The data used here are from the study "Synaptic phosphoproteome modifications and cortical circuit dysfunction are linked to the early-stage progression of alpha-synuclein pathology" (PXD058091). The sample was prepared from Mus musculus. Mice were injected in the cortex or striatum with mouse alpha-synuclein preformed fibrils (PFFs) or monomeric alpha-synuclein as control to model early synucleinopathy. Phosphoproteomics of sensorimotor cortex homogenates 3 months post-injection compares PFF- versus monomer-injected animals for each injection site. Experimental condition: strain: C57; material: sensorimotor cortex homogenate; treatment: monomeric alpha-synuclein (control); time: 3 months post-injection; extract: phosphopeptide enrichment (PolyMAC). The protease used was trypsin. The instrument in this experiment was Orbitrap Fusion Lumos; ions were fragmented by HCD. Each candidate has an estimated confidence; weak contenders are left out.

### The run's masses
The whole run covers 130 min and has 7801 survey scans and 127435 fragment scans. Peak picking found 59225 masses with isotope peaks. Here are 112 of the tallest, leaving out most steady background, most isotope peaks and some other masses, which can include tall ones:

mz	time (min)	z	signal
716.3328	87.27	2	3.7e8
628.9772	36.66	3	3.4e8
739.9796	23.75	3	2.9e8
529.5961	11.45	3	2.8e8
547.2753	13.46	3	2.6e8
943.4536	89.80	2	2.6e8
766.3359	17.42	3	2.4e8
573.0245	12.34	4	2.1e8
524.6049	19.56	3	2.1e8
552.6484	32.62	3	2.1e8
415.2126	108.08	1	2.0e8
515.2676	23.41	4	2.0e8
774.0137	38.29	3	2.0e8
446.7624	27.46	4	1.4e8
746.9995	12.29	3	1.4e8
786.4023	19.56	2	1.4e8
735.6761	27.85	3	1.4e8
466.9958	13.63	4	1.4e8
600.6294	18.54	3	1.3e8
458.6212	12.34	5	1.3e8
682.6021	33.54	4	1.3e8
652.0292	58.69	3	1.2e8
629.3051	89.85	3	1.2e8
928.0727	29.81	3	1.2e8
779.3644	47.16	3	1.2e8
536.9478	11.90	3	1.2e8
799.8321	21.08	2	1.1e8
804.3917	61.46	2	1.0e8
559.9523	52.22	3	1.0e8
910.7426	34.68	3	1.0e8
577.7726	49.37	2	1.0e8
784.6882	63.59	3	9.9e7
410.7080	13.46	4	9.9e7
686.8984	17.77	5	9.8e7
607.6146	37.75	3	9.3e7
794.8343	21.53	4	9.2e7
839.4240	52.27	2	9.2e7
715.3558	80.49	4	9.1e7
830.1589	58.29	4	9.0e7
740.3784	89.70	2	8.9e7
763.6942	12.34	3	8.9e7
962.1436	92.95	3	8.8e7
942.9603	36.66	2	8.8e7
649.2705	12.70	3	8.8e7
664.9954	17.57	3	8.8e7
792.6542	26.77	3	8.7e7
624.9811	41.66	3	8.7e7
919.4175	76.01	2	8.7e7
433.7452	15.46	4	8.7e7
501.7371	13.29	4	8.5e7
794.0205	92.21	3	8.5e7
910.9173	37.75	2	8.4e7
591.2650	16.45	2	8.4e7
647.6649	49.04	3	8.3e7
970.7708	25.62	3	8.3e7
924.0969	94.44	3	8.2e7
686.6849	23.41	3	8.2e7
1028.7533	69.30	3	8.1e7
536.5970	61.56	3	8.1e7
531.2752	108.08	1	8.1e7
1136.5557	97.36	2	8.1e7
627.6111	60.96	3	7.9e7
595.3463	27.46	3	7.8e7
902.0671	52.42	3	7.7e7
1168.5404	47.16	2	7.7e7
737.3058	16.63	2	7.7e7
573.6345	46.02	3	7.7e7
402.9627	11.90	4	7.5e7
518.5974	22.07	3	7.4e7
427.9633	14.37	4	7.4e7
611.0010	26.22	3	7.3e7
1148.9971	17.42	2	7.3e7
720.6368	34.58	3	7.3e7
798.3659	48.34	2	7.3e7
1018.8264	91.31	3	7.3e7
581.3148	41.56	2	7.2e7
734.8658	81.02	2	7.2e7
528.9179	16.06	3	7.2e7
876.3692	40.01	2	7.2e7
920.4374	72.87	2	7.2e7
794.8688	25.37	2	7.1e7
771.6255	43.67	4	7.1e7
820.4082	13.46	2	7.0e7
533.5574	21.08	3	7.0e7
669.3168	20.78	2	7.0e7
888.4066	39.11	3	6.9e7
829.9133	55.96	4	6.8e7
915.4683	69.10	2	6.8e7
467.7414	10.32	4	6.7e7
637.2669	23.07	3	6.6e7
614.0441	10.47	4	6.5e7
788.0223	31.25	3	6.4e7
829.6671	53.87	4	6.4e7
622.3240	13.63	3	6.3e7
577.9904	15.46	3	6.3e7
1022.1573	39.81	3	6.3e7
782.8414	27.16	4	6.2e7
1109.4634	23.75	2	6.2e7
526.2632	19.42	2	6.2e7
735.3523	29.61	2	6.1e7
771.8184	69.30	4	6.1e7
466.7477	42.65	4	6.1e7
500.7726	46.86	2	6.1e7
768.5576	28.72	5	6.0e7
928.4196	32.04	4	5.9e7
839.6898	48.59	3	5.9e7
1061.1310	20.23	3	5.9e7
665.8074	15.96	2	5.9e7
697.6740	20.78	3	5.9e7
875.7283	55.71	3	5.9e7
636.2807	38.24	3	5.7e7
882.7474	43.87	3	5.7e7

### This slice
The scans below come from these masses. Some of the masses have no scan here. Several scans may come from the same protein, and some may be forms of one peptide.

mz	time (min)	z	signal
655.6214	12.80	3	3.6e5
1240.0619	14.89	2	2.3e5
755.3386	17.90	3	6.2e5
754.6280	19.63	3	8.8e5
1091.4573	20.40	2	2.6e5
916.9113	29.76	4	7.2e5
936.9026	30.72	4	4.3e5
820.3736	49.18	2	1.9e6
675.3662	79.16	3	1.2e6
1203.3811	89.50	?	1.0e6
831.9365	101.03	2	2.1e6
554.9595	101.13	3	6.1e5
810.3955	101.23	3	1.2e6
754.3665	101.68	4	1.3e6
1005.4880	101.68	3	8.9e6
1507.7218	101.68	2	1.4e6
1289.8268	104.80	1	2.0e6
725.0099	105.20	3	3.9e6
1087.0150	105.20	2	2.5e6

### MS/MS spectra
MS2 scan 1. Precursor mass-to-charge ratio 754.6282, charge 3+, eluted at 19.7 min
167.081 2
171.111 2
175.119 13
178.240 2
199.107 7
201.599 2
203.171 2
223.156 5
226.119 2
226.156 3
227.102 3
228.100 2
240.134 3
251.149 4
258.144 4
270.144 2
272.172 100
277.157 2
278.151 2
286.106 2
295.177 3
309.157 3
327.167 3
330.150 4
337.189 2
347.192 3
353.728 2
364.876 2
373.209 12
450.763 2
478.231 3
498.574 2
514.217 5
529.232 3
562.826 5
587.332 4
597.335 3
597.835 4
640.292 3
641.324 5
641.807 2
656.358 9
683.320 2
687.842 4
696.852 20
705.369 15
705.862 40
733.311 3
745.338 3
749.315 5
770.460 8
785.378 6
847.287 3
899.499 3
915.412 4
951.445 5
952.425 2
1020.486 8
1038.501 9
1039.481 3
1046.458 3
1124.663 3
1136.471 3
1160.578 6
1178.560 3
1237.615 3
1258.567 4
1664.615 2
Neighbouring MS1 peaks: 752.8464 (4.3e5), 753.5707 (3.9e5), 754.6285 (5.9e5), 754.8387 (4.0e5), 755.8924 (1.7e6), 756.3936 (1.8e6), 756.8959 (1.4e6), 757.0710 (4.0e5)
Fragment annotation: 175.119 [y1+]; 270.144 [internal PTA]; 272.172 [y2+]; 309.157 [internal PTQ-H2O]; 327.167 [internal PTQ]; 330.150 [b3+]; 514.217 [internal PTAED]; 785.378 [y7+]; 951.445 [y9-H3PO4+]; 1136.471 [y10+]
Peptide: MPTQS(ph)DEEKSPS(ph)PTAEDPR
Chance of being right: 0.50
Close rivals: MPTQSDEEKS(ph)PS(ph)PTAEDPR (0.20); MPTQS(ph)DEEKS(ph)PSPTAEDPR (0.15); something unlisted (0.15)
From: Metastasis-associated protein MTA3 (Mta3, Q924K8)

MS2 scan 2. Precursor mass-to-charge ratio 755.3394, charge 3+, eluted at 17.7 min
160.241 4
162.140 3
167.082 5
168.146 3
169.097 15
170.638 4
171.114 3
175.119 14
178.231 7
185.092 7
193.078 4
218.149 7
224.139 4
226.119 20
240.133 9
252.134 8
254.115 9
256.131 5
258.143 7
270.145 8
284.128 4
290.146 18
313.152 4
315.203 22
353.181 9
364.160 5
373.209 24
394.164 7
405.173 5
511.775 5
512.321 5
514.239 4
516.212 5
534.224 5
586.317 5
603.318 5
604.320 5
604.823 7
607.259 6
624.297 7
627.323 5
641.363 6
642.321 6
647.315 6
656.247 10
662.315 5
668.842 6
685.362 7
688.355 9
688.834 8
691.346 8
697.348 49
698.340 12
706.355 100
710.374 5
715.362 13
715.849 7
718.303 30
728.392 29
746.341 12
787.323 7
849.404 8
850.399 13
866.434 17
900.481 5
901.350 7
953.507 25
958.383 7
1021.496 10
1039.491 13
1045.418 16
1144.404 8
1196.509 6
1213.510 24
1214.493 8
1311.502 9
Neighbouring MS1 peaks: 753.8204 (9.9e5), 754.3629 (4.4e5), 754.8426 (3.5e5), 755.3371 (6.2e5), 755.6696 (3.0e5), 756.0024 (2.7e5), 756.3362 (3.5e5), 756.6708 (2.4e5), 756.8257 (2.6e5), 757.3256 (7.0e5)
Fragment annotation: 175.119 [y1+]; 256.131 [internal PAS]; 290.146 [y2+]; 313.152 [internal SPQ]; 394.164 [y7-H3PO4++]; 405.173 [y3+]; 512.321 [b6+]; 516.212 [y4-H2O+]; 534.224 [y4+]; 604.823 [b13++]; 607.259 [y12-H3PO4++]; 641.363 [b7+]; 656.247 [y12++]; 710.374 [b8-H2O+]; 718.303 [y6+]; 728.392 [b8+]; 787.323 [y7-H3PO4+]; 953.507 [b10+]; 958.383 [y9-H3PO4+]; 1045.418 [y10-H3PO4+]; 1213.510 [y12-H3PO4+]; 1311.502 [y12+]
Peptide: KLAAGAESPQPASGNS(ph)PSEDDR
Chance of being right: 0.90
Close rivals: -
From: Protein kinase C epsilon type (Prkce, P16054)

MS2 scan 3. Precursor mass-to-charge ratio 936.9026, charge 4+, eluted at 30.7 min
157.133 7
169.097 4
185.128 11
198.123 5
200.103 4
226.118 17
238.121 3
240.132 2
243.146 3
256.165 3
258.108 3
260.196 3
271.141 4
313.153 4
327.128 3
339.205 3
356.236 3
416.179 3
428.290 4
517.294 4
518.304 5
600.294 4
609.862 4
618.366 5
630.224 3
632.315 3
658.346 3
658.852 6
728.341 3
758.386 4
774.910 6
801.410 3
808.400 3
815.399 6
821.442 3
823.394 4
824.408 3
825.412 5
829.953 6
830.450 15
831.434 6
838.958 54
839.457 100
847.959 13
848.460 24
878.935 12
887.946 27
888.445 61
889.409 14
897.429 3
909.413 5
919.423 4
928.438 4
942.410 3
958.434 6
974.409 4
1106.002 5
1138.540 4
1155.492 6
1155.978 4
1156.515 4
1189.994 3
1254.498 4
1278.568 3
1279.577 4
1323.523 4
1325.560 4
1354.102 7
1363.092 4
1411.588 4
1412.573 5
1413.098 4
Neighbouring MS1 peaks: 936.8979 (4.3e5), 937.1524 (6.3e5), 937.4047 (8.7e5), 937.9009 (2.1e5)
Fragment annotation: 157.133 [a2+]; 185.128 [b2+]; 256.165 [b3+]; 260.196 [y2+]; 517.294 [y4+]; 600.294 [b7+]; 632.315 [y5+]; 825.412 [b9+]; 889.409 [y7+]; 958.434 [y8-H3PO4+]; 1155.492 [y20-NH3++]; 1156.515 [y10-H3PO4+]; 1254.498 [y10+]; 1325.560 [y11+]; 1363.092 [y25-H3PO4++]; 1411.588 [y26-H3PO4++]; 1412.573 [y12+]
Peptide: LAAGAESPQPASGNS(ph)PSEDDRSKSAPTS(ph)PC(cam)DQELK
Chance of being right: 0.50
Close rivals: LAAGAESPQPAS(ph)GNSPSEDDRSKSAPTS(ph)PC(cam)DQELK (0.10); LAAGAESPQPASGNSPS(ph)EDDRSKSAPTS(ph)PC(cam)DQELK (0.10); LAAGAESPQPASGNS(ph)PSEDDRSKSAPT(ph)SPC(cam)DQELK (0.05); something unlisted (0.25)
From: Protein kinase C epsilon type (Prkce, P16054), if the peptide is right

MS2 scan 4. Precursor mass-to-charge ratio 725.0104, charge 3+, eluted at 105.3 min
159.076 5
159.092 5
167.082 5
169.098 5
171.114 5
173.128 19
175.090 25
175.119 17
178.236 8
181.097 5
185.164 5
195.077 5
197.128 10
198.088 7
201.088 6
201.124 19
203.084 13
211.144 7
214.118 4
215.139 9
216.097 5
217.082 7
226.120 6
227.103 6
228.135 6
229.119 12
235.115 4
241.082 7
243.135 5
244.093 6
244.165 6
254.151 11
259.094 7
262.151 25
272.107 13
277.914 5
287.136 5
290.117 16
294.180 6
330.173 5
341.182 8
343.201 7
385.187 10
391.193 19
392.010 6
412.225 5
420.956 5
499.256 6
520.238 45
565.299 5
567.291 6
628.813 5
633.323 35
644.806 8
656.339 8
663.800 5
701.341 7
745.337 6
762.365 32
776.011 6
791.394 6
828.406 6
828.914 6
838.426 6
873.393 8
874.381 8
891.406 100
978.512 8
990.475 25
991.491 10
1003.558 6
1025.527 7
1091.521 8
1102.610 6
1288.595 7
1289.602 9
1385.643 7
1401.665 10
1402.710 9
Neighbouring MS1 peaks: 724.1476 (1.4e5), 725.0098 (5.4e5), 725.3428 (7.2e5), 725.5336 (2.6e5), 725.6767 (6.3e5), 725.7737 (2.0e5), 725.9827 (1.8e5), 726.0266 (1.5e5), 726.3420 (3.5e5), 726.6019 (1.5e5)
Fragment annotation: 159.076 [internal AS]; 173.128 [internal SI-CO]; 175.090 [a2+]; 175.119 [y1+]; 198.088 [internal NT-H2O]; 201.124 [internal SI]; 203.084 [b2+]; 215.139 [internal EL-CO]; 216.097 [internal NT]; 217.082 [internal ES]; 229.119 [internal VE]; 241.082 [internal EE-H2O]; 243.135 [internal EL]; 259.094 [internal EE]; 262.151 [y2+]; 272.107 [b3-H2O+]; 290.117 [b3+]; 385.187 [b4-H2O+]; 391.193 [y3+]; 520.238 [y4+]; 633.323 [y5+]; 644.806 [y11-H3PO4++]; 656.339 [b7-H2O+]; 701.341 [y12-H3PO4++]; 745.337 [y6-NH3+]; 762.365 [y6+]; 873.393 [y7-H2O+]; 874.381 [y7-NH3+]; 891.406 [y7+]; 990.475 [y8+]; 1091.521 [y9+]; 1288.595 [y11-H3PO4+]; 1289.602 [y11-H3PO4+ isotope]
Peptide: AMSIASILT(ph)NTVEELEESR
Chance of being right: 0.85
Close rivals: AMSIAS(ph)ILTNTVEELEESR (0.15)
From: Sodium channel protein type 1 subunit alpha (Scn1a, A2APX8)

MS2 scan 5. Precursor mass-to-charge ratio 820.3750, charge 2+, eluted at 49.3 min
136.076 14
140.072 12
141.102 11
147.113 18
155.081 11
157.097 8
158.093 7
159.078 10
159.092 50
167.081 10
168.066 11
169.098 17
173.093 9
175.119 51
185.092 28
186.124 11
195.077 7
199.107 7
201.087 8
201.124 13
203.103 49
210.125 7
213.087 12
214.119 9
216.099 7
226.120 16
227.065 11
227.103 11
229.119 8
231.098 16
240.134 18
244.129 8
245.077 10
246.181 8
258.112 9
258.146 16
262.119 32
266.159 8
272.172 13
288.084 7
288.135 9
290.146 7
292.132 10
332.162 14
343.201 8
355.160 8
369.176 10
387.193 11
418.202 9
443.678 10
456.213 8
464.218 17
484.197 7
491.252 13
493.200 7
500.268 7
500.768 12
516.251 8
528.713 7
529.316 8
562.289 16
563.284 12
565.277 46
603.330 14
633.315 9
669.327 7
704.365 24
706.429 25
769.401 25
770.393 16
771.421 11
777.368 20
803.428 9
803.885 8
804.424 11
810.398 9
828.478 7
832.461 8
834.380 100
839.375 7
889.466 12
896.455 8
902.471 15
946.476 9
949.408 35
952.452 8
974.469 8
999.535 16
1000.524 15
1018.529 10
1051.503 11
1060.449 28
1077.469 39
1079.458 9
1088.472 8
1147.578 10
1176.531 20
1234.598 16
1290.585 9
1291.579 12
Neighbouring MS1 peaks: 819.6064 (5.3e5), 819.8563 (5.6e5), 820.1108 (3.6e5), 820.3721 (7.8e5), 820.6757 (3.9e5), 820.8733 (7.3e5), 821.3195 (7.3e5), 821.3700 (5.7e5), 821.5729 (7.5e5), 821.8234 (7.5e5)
Fragment annotation: 158.093 [y1-NH3+]; 175.119 [y1+]; 201.124 [b2+]; 240.134 [b3-H2O+]; 258.146 [b3+]; 272.172 [y2+]; 355.160 [b4-H2O+]; 456.213 [b5-H2O+]; 500.268 [y9++]; 603.330 [y5+]; 704.365 [y6+]; 902.471 [y8+]; 999.535 [y9+]
Peptide: LSGDTS(ph)PPTTPSFPR
Chance of being right: 0.80
Close rivals: LSGDT(ph)SPPTTPSFPR (0.15)
From: Lethal(3)malignant brain tumor-like protein 3 (L3mbtl3, Q8BLB7)

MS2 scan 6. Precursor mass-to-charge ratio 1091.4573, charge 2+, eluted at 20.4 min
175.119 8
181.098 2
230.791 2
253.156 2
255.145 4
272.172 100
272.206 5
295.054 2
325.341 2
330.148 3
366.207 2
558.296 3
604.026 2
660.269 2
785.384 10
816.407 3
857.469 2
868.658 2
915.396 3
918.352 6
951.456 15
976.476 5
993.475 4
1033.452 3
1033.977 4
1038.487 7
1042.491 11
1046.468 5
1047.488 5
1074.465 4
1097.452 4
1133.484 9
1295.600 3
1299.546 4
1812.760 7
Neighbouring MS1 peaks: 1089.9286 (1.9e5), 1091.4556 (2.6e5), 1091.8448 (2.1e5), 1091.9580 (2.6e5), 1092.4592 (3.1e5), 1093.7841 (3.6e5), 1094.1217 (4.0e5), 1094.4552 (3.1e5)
Fragment annotation: 175.119 [y1+]; 255.145 [y2-NH3+]; 272.172 [y2+]; 330.148 [b3+]; 660.269 [b6+]; 785.384 [y7+]; 918.352 [b8+]; 951.456 [y9-H3PO4+]; 1038.487 [y10-H3PO4+]; 1133.484 [b10+]; 1299.546 [b12-H3PO4+]; 1812.760 [b17-H3PO4+]
Peptide: MPTQSDEEKSPS(ph)PTAEDPR
Chance of being right: 0.98
Close rivals: -
From: Metastasis-associated protein MTA3 (Mta3, Q924K8)

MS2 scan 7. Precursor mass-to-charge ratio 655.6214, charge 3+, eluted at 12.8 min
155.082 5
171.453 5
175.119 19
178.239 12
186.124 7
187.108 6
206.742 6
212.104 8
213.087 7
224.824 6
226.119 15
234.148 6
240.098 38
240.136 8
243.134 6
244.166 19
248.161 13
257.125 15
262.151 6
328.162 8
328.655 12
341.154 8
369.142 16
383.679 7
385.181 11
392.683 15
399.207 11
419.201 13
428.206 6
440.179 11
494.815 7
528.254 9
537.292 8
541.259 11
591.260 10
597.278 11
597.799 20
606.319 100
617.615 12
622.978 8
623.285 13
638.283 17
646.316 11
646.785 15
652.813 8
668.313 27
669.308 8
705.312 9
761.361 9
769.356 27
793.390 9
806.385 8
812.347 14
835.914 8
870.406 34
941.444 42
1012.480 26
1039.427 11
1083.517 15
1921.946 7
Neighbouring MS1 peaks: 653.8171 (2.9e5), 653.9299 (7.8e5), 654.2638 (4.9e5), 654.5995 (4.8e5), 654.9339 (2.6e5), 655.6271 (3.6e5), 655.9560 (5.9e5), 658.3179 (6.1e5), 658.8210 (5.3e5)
Fragment annotation: 175.119 [y1+]; 240.098 [b2-NH3+]; 257.125 [b2+]; 262.151 [y2+]; 328.162 [internal AQQ]; 369.142 [b3-NH3+]; 385.181 [y7-H3PO4++]; 399.207 [y3+]; 440.179 [b4-NH3+]; 528.254 [y4+]; 591.260 [y11++]; 597.278 [y5-H3PO4+]; 638.283 [b6-H2O+]; 668.313 [y6-H3PO4+]; 769.356 [y7-H3PO4+]; 870.406 [y8-H3PO4+]; 941.444 [y9-H3PO4+]; 1012.480 [y10-H3PO4+]; 1039.427 [y9+]; 1083.517 [y11-H3PO4+]
Peptide: QQEAAQQAAATTAS(ph)EHSR
Chance of being right: 0.98
Close rivals: -
From: Sodium channel protein type 1 subunit alpha (Scn1a, A2APX8)

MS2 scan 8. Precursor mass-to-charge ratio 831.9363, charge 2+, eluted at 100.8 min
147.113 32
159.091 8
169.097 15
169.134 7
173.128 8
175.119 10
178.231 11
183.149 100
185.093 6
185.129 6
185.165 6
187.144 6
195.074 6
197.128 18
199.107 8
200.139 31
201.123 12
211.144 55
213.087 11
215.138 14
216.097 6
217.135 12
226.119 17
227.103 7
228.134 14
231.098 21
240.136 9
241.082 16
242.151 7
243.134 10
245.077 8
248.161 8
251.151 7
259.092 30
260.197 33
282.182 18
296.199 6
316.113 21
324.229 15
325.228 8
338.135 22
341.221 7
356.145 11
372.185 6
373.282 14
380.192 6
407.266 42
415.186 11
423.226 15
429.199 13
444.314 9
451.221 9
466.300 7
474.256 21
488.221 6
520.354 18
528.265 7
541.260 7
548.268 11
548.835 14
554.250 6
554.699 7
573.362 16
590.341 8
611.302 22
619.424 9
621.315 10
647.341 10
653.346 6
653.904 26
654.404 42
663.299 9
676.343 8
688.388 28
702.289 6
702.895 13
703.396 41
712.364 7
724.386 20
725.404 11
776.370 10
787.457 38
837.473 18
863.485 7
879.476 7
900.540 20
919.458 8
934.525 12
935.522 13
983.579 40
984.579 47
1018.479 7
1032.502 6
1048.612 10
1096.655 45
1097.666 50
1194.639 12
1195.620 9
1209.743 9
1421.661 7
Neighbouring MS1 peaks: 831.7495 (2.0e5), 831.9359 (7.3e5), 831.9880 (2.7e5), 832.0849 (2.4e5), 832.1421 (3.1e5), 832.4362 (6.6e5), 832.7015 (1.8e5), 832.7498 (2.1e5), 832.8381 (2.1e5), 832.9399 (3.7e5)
Fragment annotation: 147.113 [y1+]; 231.098 [a2+]; 241.082 [b2-H2O+]; 259.092 [b2+]; 260.197 [y2+]; 316.113 [internal DEA]; 324.229 [internal PIL]; 338.135 [b3-H2O+]; 356.145 [b3+]; 373.282 [y3+]; 415.186 [internal VDEA]; 429.199 [internal DEAI]; 444.314 [y4+]; 451.221 [b4-H2O+]; 548.835 [y10-H3PO4++]; 573.362 [y5+]; 653.904 [y12-H3PO4++]; 688.388 [y6+]; 702.895 [y12++]; 787.457 [y7+]; 900.540 [y8+]; 983.579 [y9-H3PO4+]; 984.579 [y9-H3PO4+ isotope]; 1096.655 [y10-H3PO4+]; 1097.666 [y10-H3PO4+ isotope]; 1194.639 [y10+]; 1209.743 [y11-H3PO4+]
Peptide: EEPILT(ph)LVDEAIIK
Chance of being right: 0.99
Close rivals: -
From: Protein kinase C epsilon type (Prkce, P16054)

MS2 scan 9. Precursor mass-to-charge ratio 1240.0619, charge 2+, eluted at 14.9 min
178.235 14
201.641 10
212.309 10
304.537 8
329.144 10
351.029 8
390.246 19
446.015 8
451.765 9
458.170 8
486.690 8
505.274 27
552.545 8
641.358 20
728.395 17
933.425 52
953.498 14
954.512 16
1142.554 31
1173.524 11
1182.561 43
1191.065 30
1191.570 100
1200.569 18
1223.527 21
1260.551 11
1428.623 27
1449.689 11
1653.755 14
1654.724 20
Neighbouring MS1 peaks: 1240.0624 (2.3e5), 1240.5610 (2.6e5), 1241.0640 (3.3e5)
Compared with scan 2, this peptide measures about 215.11 Da heavier. Shared peaks include scan 2's b7+, b8+ and b10+. Moved by the same mass: that scan's y6+ to 933.425 (y8+ here).
Fragment annotation: 329.144 [internal AGAE]; 390.246 [y3+]; 505.274 [y4+]; 641.358 [b7+]; 728.395 [b8+]; 933.425 [y8+]; 953.498 [b10+]; 1173.524 [y11-H3PO4+]; 1191.065 [precursor-H3PO4++]; 1260.551 [y12-H3PO4+]; 1428.623 [y14-H3PO4+]; 1653.755 [y16-H3PO4+]
Peptide: KLAAGAESPQPASGNS(ph)PSEDDRSK
Chance of being right: 0.85
Close rivals: KLAAGAESPQPAS(ph)GNSPSEDDRSK (0.05)
From: Protein kinase C epsilon type (Prkce, P16054)

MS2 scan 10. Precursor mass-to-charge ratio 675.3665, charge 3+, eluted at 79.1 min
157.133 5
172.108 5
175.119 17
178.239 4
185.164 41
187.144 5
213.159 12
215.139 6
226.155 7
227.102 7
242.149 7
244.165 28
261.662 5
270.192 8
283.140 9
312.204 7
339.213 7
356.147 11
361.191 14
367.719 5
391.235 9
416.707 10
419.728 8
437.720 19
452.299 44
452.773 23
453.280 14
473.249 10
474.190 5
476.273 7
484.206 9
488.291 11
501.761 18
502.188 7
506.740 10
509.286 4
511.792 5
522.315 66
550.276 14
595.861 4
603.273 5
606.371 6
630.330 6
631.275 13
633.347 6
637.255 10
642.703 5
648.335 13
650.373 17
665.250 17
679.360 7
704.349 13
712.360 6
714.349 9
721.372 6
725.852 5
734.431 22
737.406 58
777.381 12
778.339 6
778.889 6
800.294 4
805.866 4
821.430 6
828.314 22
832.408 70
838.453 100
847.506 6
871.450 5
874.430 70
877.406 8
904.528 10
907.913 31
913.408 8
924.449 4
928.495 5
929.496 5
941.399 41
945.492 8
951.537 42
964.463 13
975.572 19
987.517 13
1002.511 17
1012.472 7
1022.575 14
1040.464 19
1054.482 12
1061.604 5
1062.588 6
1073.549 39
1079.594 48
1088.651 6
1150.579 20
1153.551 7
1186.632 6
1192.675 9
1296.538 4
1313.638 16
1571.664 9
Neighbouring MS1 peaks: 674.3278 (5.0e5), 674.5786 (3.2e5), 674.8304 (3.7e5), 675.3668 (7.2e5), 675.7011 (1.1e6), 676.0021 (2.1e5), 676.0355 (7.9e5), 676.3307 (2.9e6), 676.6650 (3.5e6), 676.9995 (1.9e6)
Fragment annotation: 175.119 [y1+]; 187.144 [internal LT-CO]; 215.139 [internal LT]; 242.149 [internal QL]; 261.662 [y4++]; 270.192 [b2+]; 283.140 [internal PGQ]; 339.213 [b3-H3PO4+]; 367.719 [b7-H3PO4++]; 416.707 [b7++]; 419.728 [y7++]; 452.299 [b4-H3PO4+]; 452.773 [b9-H3PO4++]; 473.249 [b8++]; 476.273 [y8++]; 488.291 [b10-H3PO4++]; 501.761 [b9++]; 511.792 [y9++]; 522.315 [y4+]; 550.276 [b4+]; 606.371 [b6-H3PO4+]; 633.347 [y5-NH3+]; 642.703 [precursor-H3PO4+++]; 650.373 [y5+]; 704.349 [b6+]; 734.431 [b7-H3PO4+]; 737.406 [y6+]; 821.430 [y7-NH3+]; 832.408 [b7+]; 838.453 [y7+]; 847.506 [b8-H3PO4+]; 904.528 [b9-H3PO4+]; 945.492 [b8+]; 951.537 [y8+]; 975.572 [b10-H3PO4+]; 1002.511 [b9+]; 1022.575 [y9+]; 1073.549 [b10+]; 1079.594 [y10+]; 1088.651 [b11-H3PO4+]; 1186.632 [b11+]; 1192.675 [y11+]
Peptide: RLS(ph)LPGQLGALTSQPLHR
Chance of being right: 0.99
Close rivals: -
From: Voltage-gated inwardly rectifying potassium channel KCNH2 (Kcnh2, O35219)
Likely co-fragmented peptide: VLGFC(cam)HYYLPEEQFPK, 3+, precursor 676.33. Ions: 213.159 [b2+]; 244.165 [y2+]; 391.235 [y3+]; 648.335 [y5+]; 777.381 [y6+]; 874.430 [y7+]; 877.406 [b7+]; 987.517 [y8+]; 1040.464 [b8+]; 1150.579 [y9+]; 1153.551 [b9+]; 1313.638 [y10+]

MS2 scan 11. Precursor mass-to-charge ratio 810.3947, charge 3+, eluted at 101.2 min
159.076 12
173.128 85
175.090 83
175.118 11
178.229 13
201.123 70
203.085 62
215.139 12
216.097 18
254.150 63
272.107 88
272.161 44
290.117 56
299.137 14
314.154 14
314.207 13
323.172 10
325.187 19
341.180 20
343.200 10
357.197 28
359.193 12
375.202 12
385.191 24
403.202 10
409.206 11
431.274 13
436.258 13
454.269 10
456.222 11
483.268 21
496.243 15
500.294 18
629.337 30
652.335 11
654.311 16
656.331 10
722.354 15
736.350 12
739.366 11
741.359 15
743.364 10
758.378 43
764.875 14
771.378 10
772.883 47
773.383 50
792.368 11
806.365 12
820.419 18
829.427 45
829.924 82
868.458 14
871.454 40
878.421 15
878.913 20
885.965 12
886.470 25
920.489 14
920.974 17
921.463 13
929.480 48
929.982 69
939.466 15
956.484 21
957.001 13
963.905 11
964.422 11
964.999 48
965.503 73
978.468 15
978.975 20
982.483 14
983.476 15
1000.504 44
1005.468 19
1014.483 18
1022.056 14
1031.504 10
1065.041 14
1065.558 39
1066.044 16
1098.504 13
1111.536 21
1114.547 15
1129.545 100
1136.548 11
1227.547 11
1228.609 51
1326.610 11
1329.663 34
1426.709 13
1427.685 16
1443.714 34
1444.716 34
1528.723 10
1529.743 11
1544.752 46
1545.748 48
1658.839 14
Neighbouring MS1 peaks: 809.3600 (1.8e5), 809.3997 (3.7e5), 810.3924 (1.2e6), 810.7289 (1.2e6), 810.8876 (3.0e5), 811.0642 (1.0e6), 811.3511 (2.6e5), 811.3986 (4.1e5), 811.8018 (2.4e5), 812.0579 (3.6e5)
Relative to scan 4, the neutral mass is about 256.15 Da heavier. The peaks in common include scan 4's b2+ and b3+. Moved by the same mass: scan 4's y1+ to 431.274 (y3+ here).
Fragment annotation: 159.076 [internal AS]; 173.128 [internal SI-CO]; 175.090 [a2+]; 201.123 [internal SI]; 203.085 [b2+]; 215.139 [internal LT]; 216.097 [internal TN]; 254.150 [internal SIA-H2O]; 272.107 [b3-H2O+]; 272.161 [internal SIA]; 290.117 [b3+]; 314.207 [internal SIL]; 359.193 [internal SIAS]; 385.191 [b4-H2O+]; 403.202 [b4+]; 431.274 [y3+]; 456.222 [b5-H2O+]; 500.294 [y4-H3PO4+]; 629.337 [y5-H3PO4+]; 656.331 [b7-H2O+]; 722.354 [y12-H3PO4++]; 758.378 [y6-H3PO4+]; 772.883 [y13-H3PO4++]; 773.383 [y13-H3PO4++ isotope]; 829.427 [y14-H3PO4++]; 829.924 [y14-H3PO4++ isotope]; 871.454 [y7-H3PO4+]; 878.421 [y14++]; 885.965 [y15-H3PO4++]; 886.470 [y15-H3PO4++ isotope]; 929.480 [y16-H3PO4++]; 929.982 [y16-H3PO4++ isotope]; 964.999 [y17-H3PO4++]; 965.503 [y17-H3PO4++ isotope]; 978.468 [y16++]; 978.975 [y16++ isotope]; 1000.504 [y8-H3PO4+]; 1005.468 [y17-NH3++]; 1065.041 [y19-H3PO4++]; 1098.504 [y8+]; 1129.545 [y9-H3PO4+]; 1227.547 [y9+]; 1228.609 [y10-H3PO4+]; 1326.610 [y10+]; 1329.663 [y11-H3PO4+]; 1443.714 [b14-NH3+]; 1444.716 [b14-NH3+ isotope]; 1544.752 [y13-H3PO4+]; 1545.748 [y13-H3PO4+ isotope]
Peptide: AMSIASILTNTVEELEES(ph)RQK
Chance of being right: 0.99
Close rivals: -
From: Sodium channel protein type 1 subunit alpha (Scn1a, A2APX8)

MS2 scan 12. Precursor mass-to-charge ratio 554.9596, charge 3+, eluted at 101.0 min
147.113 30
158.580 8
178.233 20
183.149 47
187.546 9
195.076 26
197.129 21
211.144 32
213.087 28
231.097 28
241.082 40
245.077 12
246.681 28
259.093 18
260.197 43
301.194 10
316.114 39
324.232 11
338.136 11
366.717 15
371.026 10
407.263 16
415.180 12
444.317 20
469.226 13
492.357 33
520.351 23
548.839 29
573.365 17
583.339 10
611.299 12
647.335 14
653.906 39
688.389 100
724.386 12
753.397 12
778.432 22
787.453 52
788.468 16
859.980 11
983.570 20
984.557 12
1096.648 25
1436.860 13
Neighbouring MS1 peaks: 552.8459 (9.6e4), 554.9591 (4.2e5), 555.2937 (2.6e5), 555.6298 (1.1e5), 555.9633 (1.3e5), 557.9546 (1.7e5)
Same neutral mass as scan 8, in a different charge state and at about the same time. Shared peaks include that scan's b2+, y1+, y2+, y4+, y5+, y6+ and y7+.
Fragment annotation: 147.113 [y1+]; 183.149 [internal PI-CO]; 211.144 [internal PI]; 231.097 [a2+]; 241.082 [b2-H2O+]; 245.077 [internal DE]; 259.093 [b2+]; 260.197 [y2+]; 316.114 [internal DEA]; 338.136 [b3-H2O+]; 415.180 [internal VDEA]; 444.317 [y4+]; 469.226 [b4+]; 548.839 [y10-H3PO4++]; 573.365 [y5+]; 653.906 [y12-H3PO4++]; 688.389 [y6+]; 778.432 [b7-H3PO4+]; 787.453 [y7+]; 983.570 [y9-H3PO4+]; 1096.648 [y10-H3PO4+]
Peptide: EEPILT(ph)LVDEAIIK
Chance of being right: 0.99
Close rivals: -
From: Protein kinase C epsilon type (Prkce, P16054)

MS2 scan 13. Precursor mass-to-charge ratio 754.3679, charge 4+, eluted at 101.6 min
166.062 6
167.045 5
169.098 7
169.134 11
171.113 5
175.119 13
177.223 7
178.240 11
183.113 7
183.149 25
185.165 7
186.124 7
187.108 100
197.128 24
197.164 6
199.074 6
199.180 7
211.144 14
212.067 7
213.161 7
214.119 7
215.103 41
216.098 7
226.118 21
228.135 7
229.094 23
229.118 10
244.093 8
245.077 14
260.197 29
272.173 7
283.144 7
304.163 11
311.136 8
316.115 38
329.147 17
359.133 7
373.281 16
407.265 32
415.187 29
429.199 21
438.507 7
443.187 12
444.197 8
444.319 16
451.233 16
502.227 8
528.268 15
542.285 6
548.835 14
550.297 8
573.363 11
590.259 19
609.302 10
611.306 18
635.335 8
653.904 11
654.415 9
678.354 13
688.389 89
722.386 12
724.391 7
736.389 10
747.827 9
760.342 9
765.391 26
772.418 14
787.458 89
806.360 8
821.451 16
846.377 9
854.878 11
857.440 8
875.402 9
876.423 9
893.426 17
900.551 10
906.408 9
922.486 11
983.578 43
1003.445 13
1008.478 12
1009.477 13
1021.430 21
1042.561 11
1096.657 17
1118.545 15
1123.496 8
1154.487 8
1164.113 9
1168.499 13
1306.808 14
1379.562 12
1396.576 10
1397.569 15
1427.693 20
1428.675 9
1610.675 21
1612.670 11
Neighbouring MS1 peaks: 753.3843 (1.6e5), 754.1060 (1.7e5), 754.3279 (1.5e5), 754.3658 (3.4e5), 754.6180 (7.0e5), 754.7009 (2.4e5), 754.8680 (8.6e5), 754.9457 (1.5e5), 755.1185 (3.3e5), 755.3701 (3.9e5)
Against scan 8, this peptide measures about 1351.58 Da heavier. The peaks in common include scan 8's y2+, y3+, y4+, y5+, y6+ and y7+. Shifted by that mass: that scan's b2+ to 1610.675 (b13+ here).
Fragment annotation: 187.108 [a2+]; 215.103 [b2+]; 260.197 [y2+]; 311.136 [b3-H2O+]; 316.115 [internal DEA]; 329.147 [b3+]; 373.281 [y3+]; 429.199 [internal DEAI]; 443.187 [b4+]; 444.319 [y4+]; 548.835 [y10-H3PO4++]; 573.363 [y5+]; 590.259 [b5+]; 653.904 [y12-H3PO4++]; 688.389 [y6+]; 787.458 [y7+]; 983.578 [y9-H3PO4+]; 1042.561 [y18-H3PO4++]; 1096.657 [y10-H3PO4+]; 1164.113 [y20-H3PO4++]; 1306.808 [y12-H3PO4+]; 1610.675 [b13+]
Peptide: DVNNFDQDFTREEPILT(ph)LVDEAIIK
Chance of being right: 0.99
Close rivals: -
From: Protein kinase C epsilon type (Prkce, P16054)

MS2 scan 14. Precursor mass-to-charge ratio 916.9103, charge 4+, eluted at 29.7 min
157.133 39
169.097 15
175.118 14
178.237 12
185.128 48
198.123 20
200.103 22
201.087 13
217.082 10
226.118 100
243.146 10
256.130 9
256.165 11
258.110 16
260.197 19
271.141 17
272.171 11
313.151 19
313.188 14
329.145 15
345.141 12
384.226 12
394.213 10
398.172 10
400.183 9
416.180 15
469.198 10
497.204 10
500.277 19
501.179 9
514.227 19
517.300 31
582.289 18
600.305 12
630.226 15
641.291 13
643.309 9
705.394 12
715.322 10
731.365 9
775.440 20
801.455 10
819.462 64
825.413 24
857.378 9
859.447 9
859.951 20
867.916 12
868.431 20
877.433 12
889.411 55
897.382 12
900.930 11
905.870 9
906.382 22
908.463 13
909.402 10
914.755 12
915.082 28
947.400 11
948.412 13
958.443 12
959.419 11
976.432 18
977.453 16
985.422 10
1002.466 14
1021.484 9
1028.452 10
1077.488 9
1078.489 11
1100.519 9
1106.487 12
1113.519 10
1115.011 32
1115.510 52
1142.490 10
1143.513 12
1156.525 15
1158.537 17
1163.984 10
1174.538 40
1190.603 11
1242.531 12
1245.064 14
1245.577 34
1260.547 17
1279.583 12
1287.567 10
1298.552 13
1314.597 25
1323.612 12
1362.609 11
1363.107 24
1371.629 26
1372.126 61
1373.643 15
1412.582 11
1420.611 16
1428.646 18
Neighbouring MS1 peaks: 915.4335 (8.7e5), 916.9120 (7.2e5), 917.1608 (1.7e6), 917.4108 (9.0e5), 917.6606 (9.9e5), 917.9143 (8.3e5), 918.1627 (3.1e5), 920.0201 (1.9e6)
Fragment annotation: 157.133 [a2+]; 185.128 [b2+]; 200.103 [internal AAG]; 256.130 [internal PAS]; 256.165 [b3+]; 258.110 [internal GAE]; 260.197 [y2+]; 271.141 [internal AAGA]; 313.151 [internal SPQ]; 313.188 [b4+]; 329.145 [internal AGAE]; 345.141 [internal GAES]; 384.226 [b5+]; 500.277 [y4-NH3+]; 501.179 [internal PC(cam)DQ]; 514.227 [y13+++]; 517.300 [y4+]; 582.289 [b7-H2O+]; 600.305 [b7+]; 825.413 [b9+]; 889.411 [y7+]; 900.930 [y16-H3PO4++]; 947.400 [y26+++]; 958.443 [b29+++]; 959.419 [y8-NH3+]; 976.432 [y8+]; 1077.488 [y9+]; 1078.489 [y9+ isotope]; 1115.011 [y20-H3PO4++]; 1115.510 [y20-H3PO4++ isotope]; 1156.525 [y10-H2O+]; 1158.537 [y21-H3PO4++]; 1163.984 [y20++]; 1174.538 [y10+]; 1245.577 [y11+]; 1287.567 [y24-H3PO4++]; 1314.597 [y12-H3PO4+]; 1371.629 [y26-H3PO4++]; 1372.126 [y26-H3PO4++ isotope]; 1412.582 [y12+]; 1420.611 [y26++]; 1428.646 [b29-NH3++]
Peptide: LAAGAESPQPASGNSPSEDDRSKS(ph)APTSPC(cam)DQELK
Chance of being right: 0.95
Close rivals: -
From: Protein kinase C epsilon type (Prkce, P16054)

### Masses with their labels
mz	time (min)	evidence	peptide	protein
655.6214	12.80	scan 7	QQEAAQQAAATTAS(ph)EHSR	Scn1a
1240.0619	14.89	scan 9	KLAAGAESPQPASGNS(ph)PSEDDRSK (site uncertain)	Prkce
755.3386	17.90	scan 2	KLAAGAESPQPASGNS(ph)PSEDDR	Prkce
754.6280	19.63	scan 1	MPTQS(ph)DEEKSPS(ph)PTAEDPR (site uncertain)	Mta3
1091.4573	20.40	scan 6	MPTQSDEEKSPS(ph)PTAEDPR	Mta3
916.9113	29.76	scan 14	LAAGAESPQPASGNSPSEDDRSKS(ph)APTSPC(cam)DQELK	Prkce
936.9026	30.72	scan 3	LAAGAESPQPASGNS(ph)PSEDDRSKSAPTS(ph)PC(cam)DQELK (uncertain)	Prkce, if the peptide is right
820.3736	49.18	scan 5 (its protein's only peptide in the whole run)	LSGDTS(ph)PPTTPSFPR (site uncertain)	L3mbtl3 (rests on one peptide)
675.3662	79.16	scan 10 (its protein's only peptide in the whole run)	RLS(ph)LPGQLGALTSQPLHR	Kcnh2 (rests on one peptide)
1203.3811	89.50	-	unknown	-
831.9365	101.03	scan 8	EEPILT(ph)LVDEAIIK	Prkce
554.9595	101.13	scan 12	EEPILT(ph)LVDEAIIK	Prkce
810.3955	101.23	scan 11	AMSIASILTNTVEELEES(ph)RQK	Scn1a
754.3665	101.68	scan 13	DVNNFDQDFTREEPILT(ph)LVDEAIIK	Prkce
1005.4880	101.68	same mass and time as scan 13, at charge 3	DVNNFDQDFTREEPILT(ph)LVDEAIIK	Prkce
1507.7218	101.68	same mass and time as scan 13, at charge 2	DVNNFDQDFTREEPILT(ph)LVDEAIIK	Prkce
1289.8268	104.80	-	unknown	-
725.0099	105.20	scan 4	AMSIASILT(ph)NTVEELEESR (site uncertain)	Scn1a
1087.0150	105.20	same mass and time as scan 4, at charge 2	AMSIASILT(ph)NTVEELEESR (site uncertain)	Scn1a

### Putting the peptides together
- Scans 2, 8, 9, 12, 13 and 14: 5 peptides of Protein kinase C epsilon type (Prkce, P16054). These scans cover residues 322-357 and 694-718 of its 737 residues. Scan 3 may belong here too.
- Scans 4, 7 and 11: 3 peptides of Sodium channel protein type 1 subunit alpha (Scn1a, A2APX8). These scans cover residues 454-471 and 713-733 of its 2009 residues.